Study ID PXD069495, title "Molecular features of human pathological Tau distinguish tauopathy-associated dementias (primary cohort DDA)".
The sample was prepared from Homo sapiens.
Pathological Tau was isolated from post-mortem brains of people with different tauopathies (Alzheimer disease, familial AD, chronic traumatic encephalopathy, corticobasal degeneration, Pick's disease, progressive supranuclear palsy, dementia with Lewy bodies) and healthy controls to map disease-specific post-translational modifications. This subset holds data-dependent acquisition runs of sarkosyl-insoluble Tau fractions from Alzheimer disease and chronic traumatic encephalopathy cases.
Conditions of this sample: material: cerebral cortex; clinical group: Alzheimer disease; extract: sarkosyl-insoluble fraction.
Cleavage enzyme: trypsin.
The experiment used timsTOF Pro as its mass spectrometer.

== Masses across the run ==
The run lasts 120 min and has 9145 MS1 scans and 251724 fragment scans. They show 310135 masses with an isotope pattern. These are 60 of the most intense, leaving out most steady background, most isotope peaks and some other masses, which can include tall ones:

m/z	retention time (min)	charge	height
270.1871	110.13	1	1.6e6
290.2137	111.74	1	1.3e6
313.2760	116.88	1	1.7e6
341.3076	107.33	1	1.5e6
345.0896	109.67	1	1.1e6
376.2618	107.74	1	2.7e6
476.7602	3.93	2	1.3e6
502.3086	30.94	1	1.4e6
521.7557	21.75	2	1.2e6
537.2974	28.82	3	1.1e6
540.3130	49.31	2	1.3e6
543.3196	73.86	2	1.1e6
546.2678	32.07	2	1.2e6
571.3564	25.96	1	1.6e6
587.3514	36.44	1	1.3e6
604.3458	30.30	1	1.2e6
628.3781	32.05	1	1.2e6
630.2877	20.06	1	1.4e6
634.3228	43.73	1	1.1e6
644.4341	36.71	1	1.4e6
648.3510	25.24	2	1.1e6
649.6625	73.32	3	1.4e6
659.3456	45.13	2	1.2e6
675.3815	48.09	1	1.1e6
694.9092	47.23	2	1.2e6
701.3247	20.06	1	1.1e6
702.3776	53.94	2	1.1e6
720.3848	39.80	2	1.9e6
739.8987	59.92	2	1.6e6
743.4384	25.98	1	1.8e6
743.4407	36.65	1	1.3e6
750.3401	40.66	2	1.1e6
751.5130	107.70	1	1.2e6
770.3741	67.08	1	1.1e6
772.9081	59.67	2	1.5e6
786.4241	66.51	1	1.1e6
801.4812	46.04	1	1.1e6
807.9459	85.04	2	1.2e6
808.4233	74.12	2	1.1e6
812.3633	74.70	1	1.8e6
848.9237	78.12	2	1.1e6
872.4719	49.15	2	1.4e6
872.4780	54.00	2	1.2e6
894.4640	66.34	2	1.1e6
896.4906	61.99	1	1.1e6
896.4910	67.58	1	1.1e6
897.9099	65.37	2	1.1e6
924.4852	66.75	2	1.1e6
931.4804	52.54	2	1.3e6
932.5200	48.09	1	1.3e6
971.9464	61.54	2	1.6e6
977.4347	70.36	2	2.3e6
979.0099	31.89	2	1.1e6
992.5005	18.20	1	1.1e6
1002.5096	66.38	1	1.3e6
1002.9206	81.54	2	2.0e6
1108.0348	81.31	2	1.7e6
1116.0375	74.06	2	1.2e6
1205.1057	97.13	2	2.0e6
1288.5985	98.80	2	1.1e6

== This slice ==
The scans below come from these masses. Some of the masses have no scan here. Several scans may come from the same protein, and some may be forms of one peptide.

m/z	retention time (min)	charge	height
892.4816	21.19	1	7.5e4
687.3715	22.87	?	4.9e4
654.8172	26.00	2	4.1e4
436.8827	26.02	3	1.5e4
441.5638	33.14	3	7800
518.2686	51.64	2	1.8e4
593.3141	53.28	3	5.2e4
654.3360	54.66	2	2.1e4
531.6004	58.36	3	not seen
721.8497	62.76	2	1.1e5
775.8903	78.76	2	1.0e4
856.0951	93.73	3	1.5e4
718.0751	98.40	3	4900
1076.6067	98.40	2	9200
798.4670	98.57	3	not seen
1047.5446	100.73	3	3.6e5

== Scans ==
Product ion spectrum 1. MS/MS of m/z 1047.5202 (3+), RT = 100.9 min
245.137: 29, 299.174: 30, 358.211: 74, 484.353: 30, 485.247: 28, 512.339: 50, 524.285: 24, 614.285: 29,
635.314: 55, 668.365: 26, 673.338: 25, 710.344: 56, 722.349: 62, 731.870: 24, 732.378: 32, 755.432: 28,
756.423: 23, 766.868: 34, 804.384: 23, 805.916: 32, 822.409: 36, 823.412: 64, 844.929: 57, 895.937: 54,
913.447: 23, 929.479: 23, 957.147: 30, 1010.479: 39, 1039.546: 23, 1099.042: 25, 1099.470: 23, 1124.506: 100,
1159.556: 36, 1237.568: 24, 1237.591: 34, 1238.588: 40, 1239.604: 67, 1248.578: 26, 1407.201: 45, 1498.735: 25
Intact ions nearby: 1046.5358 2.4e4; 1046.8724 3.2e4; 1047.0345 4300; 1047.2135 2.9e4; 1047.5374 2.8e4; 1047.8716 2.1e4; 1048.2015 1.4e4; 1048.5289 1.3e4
First choice: LLTALNEC(+71.04)TEWGQIFILDC(+71.04)LSNYNPK - 0.90
Explained peaks: 299.174 (internal ALN) | 358.211 (y3) | 484.353 (a5) | 512.339 (b5) | 635.314 (y5) | 722.349 (y6) | 755.432 (b7) | 805.916 (y13^2+) | 929.479 (b8) | 1124.506 (y9) | 1159.556 (b10) | 1237.591 (y10) | 1238.588 (y10 M+1)

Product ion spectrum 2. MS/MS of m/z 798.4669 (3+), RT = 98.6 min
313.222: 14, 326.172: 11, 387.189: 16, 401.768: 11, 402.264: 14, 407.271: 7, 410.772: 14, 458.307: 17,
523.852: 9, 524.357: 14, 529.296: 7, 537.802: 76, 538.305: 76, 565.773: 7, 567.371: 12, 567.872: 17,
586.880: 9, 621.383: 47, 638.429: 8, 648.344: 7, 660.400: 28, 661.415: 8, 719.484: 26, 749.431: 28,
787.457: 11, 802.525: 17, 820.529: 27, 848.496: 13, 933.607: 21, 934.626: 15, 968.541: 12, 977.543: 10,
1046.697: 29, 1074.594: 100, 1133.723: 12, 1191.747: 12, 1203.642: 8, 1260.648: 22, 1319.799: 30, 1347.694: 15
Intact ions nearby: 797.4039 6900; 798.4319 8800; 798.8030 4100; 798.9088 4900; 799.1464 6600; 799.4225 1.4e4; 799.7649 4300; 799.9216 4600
First choice: KLAPPLVTLLSGEPEVQYVALR - 0.99
Explained peaks: 313.222 (b3) | 326.172 (internal PEV) | 387.189 (internal LSGE) | 401.768 (b8-H2O^2+) | 410.772 (b8^2+) | 458.307 (y4) | 523.852 (b10^2+) | 529.296 (y9-NH3^2+) | 537.802 (y9^2+) | 538.305 (y9^2+ M+1) | 567.371 (b11^2+) | 586.880 (b12-H2O^2+) | 621.383 (y5) | 660.400 (b13^2+) | 719.484 (b7) | 749.431 (y6) | 802.525 (b8-H2O) | 820.529 (b8) | 848.496 (y7) | 933.607 (b9) | 968.541 (b18^2+) | 977.543 (y8) | 1046.697 (b10) | 1074.594 (y9) | 1133.723 (b11) | 1203.642 (y10) | 1260.648 (y11) | 1319.799 (b13) | 1347.694 (y12)

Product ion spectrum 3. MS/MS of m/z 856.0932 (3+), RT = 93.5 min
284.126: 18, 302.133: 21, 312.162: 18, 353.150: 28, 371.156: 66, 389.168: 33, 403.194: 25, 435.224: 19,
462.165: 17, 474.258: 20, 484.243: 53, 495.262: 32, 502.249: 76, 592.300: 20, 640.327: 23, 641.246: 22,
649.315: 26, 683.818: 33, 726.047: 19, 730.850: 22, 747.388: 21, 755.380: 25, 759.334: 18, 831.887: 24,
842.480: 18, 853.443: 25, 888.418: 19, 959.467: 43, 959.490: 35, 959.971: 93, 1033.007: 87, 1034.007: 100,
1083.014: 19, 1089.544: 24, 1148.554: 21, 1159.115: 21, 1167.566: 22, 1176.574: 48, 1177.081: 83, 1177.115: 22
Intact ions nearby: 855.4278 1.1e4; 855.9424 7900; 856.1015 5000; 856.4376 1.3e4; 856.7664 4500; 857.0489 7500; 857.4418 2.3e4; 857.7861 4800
First choice: DVSSLFPDVVNC(+71.04)MQTDNLELKK - 0.90
Explained peaks: 284.126 (b3-H2O) | 302.133 (b3) | 371.156 (b4-H2O) | 389.168 (b4) | 435.224 (internal SSLF) | 484.243 (b5-H2O) | 502.249 (b5) | 649.315 (b6) | 959.467 (y16^2+) | 959.971 (y16^2+ M+1) | 1033.007 (y17^2+) | 1089.544 (y18^2+) | 1167.566 (y20-H2O^2+) | 1176.574 (y20^2+) | 1177.081 (y20^2+ M+1)

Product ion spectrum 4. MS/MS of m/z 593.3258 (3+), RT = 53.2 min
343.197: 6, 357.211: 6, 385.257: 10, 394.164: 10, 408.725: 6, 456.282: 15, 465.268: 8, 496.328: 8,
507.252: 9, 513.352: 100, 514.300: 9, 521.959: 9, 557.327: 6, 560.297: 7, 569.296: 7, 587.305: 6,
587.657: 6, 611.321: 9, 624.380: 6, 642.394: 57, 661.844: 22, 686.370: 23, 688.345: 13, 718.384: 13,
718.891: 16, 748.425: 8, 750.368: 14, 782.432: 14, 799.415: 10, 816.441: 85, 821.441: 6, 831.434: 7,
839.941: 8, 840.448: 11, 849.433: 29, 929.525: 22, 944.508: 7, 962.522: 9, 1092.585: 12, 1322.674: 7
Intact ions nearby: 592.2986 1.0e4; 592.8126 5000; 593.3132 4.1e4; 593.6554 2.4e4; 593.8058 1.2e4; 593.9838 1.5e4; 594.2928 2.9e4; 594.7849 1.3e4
First choice: VDKITEYLC(+71.04)EPLRK - 0.99
Explained peaks: 343.197 (b3) | 357.211 (internal DKI) | 394.164 (internal TEY) | 408.725 (y6^2+) | 456.282 (b4) | 465.268 (y7^2+) | 496.328 (y4-NH3) | 513.352 (y4) | 521.959 (y12^3+) | 557.327 (b5) | 560.297 (y13^3+) | 587.657 (p-NH3^3+) | 611.321 (y9^2+) | 624.380 (y5-H2O) | 642.394 (y5) | 661.844 (y10^2+) | 686.370 (b6) | 718.384 (y11^2+) | 718.891 (y11^2+ M+1) | 782.432 (y12^2+) | 799.415 (y6-NH3) | 816.441 (y6) | 821.441 (a7) | 831.434 (b7-H2O) | 839.941 (y13^2+) | 840.448 (y13^2+ M+1) | 849.433 (b7) | 929.525 (y7) | 944.508 (b8-H2O) | 962.522 (b8) | 1092.585 (y8) | 1322.674 (y10)

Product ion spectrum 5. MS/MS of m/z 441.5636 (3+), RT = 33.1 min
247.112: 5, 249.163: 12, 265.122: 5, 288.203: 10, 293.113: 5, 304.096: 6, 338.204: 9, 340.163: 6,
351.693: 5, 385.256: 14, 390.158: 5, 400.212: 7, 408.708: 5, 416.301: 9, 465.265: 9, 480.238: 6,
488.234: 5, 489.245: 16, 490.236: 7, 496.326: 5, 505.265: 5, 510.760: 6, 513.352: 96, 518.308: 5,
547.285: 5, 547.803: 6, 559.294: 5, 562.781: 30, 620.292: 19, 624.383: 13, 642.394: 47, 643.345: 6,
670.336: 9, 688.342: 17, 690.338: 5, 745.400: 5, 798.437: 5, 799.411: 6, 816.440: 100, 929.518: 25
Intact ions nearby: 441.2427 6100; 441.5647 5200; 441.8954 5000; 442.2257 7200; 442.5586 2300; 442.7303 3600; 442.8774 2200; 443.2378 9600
Against scan 4, this peptide measures about 455.29 Da lighter. The peaks in common include that scan's y4, y5, y6, y7 and y7^2+.
First choice: TEYLC(+71.04)EPLRK - 0.99
Explained peaks: 293.113 (internal EY) | 304.096 (internal C(+71.04)E) | 400.212 (y6-NH3^2+) | 416.301 (y3) | 465.265 (y7^2+) | 496.326 (y4-NH3) | 513.352 (y4) | 624.383 (y5-H2O) | 642.394 (y5) | 798.437 (y6-H2O) | 799.411 (y6-NH3) | 816.440 (y6) | 929.518 (y7)

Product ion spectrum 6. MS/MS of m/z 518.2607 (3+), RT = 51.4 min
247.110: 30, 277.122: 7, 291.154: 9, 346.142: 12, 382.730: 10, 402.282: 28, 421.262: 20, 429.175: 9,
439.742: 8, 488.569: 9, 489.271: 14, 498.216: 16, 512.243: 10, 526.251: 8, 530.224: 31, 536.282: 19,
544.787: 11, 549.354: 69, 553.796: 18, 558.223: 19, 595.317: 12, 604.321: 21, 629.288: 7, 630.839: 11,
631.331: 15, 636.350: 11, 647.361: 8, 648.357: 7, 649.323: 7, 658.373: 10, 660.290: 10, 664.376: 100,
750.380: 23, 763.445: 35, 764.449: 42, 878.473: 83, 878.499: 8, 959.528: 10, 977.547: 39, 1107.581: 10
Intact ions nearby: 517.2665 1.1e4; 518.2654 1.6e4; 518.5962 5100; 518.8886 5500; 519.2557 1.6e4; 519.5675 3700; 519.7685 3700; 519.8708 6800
First choice: EYAT(-18.01)EVDVDFVRK - 0.70; alternatively E(-18.01)YATEVDVDFVRK - 0.15
Explained peaks (first sequence): 346.142 (b3-H2O) | 402.282 (y3) | 429.175 (b4-H2O) | 439.742 (y7^2+) | 489.271 (y8^2+) | 544.787 (y9-H2O^2+) | 549.354 (y4) | 553.796 (y9^2+) | 558.223 (b5-H2O) | 595.317 (y10^2+) | 630.839 (y11^2+) | 647.361 (y5-NH3) | 664.376 (y5) | 763.445 (y6) | 878.473 (y7) | 959.528 (y8-H2O) | 977.547 (y8)

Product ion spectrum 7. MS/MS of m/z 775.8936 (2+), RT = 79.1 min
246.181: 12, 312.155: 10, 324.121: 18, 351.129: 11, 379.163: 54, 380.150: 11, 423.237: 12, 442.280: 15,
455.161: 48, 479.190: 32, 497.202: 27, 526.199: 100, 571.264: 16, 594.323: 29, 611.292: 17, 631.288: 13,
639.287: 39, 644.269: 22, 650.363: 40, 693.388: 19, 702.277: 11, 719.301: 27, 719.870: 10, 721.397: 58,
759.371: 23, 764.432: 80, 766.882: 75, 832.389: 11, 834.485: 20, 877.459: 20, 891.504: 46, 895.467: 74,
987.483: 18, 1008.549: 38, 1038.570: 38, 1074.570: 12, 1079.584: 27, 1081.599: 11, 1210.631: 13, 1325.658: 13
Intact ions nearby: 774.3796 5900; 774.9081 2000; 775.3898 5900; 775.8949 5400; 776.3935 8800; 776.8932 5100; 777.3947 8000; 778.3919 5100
First choice: QPDMAIMAVNSFVK - 0.99
Explained peaks: 246.181 (y2) | 324.121 (b3-NH3) | 455.161 (b4-NH3) | 526.199 (b5-NH3) | 594.323 (y5) | 639.287 (b6-NH3) | 693.388 (y6) | 764.432 (y7) | 766.882 (p-H2O^2+) | 877.459 (y8-H2O) | 895.467 (y8) | 1008.549 (y9) | 1079.584 (y10) | 1210.631 (y11) | 1325.658 (y12)

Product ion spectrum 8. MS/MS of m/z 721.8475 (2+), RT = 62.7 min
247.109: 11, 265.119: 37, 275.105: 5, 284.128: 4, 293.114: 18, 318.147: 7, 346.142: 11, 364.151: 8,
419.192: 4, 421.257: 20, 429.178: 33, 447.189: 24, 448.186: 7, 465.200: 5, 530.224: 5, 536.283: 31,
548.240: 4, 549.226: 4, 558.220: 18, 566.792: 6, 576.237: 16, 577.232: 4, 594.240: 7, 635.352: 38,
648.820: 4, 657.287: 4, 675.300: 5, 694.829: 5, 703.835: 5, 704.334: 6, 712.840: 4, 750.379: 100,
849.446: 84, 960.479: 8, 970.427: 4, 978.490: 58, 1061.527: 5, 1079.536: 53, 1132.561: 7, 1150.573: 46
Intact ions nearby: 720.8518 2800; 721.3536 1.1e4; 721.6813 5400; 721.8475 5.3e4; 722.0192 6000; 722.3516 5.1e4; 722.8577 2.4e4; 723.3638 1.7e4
First choice: EYATEVDVDFVR - 0.99
Explained peaks: 265.119 (a2) | 275.105 (b2-H2O) | 293.114 (b2) | 346.142 (b3-H2O) | 364.151 (b3) | 421.257 (y3) | 447.189 (b4-H2O) | 465.200 (b4) | 536.283 (y4) | 594.240 (b5) | 635.352 (y5) | 675.300 (b6-H2O) | 712.840 (p-H2O^2+) | 750.379 (y6) | 849.446 (y7) | 960.479 (y8-H2O) | 978.490 (y8) | 1061.527 (y9-H2O) | 1079.536 (y9) | 1132.561 (y10-H2O) | 1150.573 (y10)

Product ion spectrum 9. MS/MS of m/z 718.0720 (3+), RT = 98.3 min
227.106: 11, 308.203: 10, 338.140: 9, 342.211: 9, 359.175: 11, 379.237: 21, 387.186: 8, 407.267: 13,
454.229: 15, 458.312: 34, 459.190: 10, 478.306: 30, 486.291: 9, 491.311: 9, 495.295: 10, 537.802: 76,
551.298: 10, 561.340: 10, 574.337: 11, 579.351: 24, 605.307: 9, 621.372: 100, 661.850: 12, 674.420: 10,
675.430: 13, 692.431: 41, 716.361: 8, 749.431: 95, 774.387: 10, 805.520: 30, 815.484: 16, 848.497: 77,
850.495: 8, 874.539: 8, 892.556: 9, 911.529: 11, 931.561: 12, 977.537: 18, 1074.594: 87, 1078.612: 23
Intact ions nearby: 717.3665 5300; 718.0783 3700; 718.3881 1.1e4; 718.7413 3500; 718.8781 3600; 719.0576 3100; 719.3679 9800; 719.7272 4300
Relative to scan 2, this peptide measures about 241.18 Da lighter. Shared peaks include scan 2's y4, y5, y6, y7, y8, y9 and y9^2+. Shifted by that mass: scan 2's b7 to 478.306 (b5 here), b8 to 579.351 (b6 here), b9 to 692.431 (b7 here), b10 to 805.520 (b8 here), b11 to 892.556 (b9 here).
First choice: APPLVTLLSGEPEVQYVALR - 0.99
Explained peaks: 342.211 (y3-NH3) | 379.237 (b4) | 387.186 (internal LSGE) | 407.267 (internal PPLV) | 454.229 (internal PEVQ) | 458.312 (y4) | 478.306 (b5) | 537.802 (y9^2+) | 561.340 (b6-H2O) | 579.351 (b6) | 621.372 (y5) | 674.420 (b7-H2O) | 692.431 (b7) | 716.361 (internal PEVQYV) | 749.431 (y6) | 805.520 (b8) | 848.497 (y7) | 874.539 (b9-H2O) | 892.556 (b9) | 931.561 (b10-H2O) | 977.537 (y8) | 1074.594 (y9) | 1078.612 (b11)

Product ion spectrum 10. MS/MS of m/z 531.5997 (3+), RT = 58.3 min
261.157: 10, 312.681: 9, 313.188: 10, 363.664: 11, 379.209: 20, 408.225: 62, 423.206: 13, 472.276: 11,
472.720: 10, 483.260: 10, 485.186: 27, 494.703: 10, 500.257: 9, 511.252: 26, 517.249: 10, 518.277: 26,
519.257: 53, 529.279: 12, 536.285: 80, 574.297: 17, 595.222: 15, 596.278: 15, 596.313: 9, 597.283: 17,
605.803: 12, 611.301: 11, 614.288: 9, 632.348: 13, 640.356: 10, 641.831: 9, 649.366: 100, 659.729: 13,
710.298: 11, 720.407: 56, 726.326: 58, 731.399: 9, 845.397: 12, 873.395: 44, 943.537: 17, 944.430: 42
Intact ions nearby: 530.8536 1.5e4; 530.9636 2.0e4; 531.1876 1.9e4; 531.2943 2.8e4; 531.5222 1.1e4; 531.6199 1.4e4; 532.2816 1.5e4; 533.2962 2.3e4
First choice: LQHMTDFAIQFNK - 0.99
Explained peaks: 261.157 (y2) | 313.188 (internal AIQ) | 363.664 (b6^2+) | 379.209 (b3) | 408.225 (y3) | 472.720 (b8^2+) | 485.186 (internal HMTD) | 518.277 (y4-H2O) | 519.257 (y4-NH3) | 536.285 (y4) | 611.301 (b5) | 632.348 (y5-NH3) | 649.366 (y5) | 720.407 (y6) | 726.326 (b6) | 845.397 (a7) | 873.395 (b7) | 944.430 (b8)

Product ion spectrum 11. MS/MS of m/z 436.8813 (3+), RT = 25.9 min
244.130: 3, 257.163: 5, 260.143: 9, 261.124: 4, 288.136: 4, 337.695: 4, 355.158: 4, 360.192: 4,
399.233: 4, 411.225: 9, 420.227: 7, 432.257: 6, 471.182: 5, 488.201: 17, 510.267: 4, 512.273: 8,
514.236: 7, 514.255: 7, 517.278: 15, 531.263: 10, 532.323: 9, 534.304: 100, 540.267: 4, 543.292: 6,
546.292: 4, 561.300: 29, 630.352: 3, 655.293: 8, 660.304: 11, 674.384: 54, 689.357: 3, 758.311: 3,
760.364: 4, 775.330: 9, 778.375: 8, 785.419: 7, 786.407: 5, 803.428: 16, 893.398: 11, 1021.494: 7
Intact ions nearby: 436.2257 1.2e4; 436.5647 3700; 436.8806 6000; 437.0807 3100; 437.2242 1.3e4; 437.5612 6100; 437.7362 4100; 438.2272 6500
First choice: C(+71.04)LKDEDPYVR - 0.99
Explained peaks: 244.130 (internal KD) | 257.163 (y2-NH3) | 260.143 (a2) | 261.124 (internal PY) | 288.136 (b2) | 360.192 (internal PYV) | 420.227 (y3-NH3) | 488.201 (internal KDED) | 514.236 (b4-NH3) | 517.278 (y4-NH3) | 531.263 (b4) | 534.304 (y4) | 660.304 (b5) | 758.311 (b6-NH3) | 760.364 (y6-H2O) | 775.330 (b6) | 778.375 (y6) | 893.398 (y7) | 1021.494 (y8)

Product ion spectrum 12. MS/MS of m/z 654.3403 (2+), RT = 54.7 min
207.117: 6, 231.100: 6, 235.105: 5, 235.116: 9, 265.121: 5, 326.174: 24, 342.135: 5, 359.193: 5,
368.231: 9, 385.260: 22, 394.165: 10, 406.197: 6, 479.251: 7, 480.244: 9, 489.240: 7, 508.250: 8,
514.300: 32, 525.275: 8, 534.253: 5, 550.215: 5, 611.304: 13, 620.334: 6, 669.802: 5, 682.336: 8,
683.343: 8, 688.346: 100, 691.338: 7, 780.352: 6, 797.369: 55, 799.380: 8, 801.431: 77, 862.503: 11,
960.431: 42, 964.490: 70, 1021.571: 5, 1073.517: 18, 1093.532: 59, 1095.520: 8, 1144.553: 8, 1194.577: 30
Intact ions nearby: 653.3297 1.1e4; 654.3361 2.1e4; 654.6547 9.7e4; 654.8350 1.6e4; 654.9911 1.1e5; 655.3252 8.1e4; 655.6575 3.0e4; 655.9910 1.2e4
First choice: ITEYLC(+71.04)EPLR - 0.99
Explained peaks: 231.100 (internal TE) | 326.174 (b3-H2O) | 368.231 (y3-NH3) | 385.260 (y3) | 394.165 (internal TEY) | 406.197 (internal EYL) | 489.240 (b4-H2O) | 514.300 (y4) | 620.334 (b5) | 688.346 (y5) | 801.431 (y6) | 964.490 (y7) | 1093.532 (y8) | 1194.577 (y9)
Further peaks fit a co-eluting peptide: YALYDASFETK (2+, m/z 654.32): 611.304 (y5) | 797.369 (y7) | 960.431 (y8) | 1073.517 (y9) | 1144.553 (y10)

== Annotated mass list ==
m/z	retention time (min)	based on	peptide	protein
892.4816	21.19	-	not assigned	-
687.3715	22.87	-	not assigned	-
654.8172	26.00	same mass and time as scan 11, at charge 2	C(+71.04)LKDEDPYVR	AP2B1 (or a close relative)
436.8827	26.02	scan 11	C(+71.04)LKDEDPYVR	AP2B1 (or a close relative)
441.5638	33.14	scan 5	TEYLC(+71.04)EPLRK	AP2B1 (or a close relative)
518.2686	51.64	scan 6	EYAT(-18.01)EVDVDFVRK (site uncertain)	AP2B1 (or a close relative)
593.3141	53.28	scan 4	VDKITEYLC(+71.04)EPLRK	AP2B1 (or a close relative)
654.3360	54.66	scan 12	ITEYLC(+71.04)EPLR	AP2B1 (or a close relative)
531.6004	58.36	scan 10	LQHMTDFAIQFNK	AP2B1
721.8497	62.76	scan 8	EYATEVDVDFVR	AP2B1 (or a close relative)
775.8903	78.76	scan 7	QPDMAIMAVNSFVK	AP2B1
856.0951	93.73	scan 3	DVSSLFPDVVNC(+71.04)MQTDNLELKK	AP2B1
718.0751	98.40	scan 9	APPLVTLLSGEPEVQYVALR	AP2B1
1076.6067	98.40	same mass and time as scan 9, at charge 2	APPLVTLLSGEPEVQYVALR	AP2B1
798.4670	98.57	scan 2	KLAPPLVTLLSGEPEVQYVALR	AP2B1
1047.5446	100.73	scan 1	LLTALNEC(+71.04)TEWGQIFILDC(+71.04)LSNYNPK	AP2B1

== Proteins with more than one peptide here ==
- Scans 1, 2, 3, 4, 5, 6, 7, 8, 9, 10, 11 and 12: 12 peptides of AP-2 complex subunit beta (AP2B1, P63010). These scans cover residues 46-67, 80-93, 115-138, 207-232, 283-304, 360-372 and 747-759 of its 937 residues. 6 of the peptides could also come from a close relative.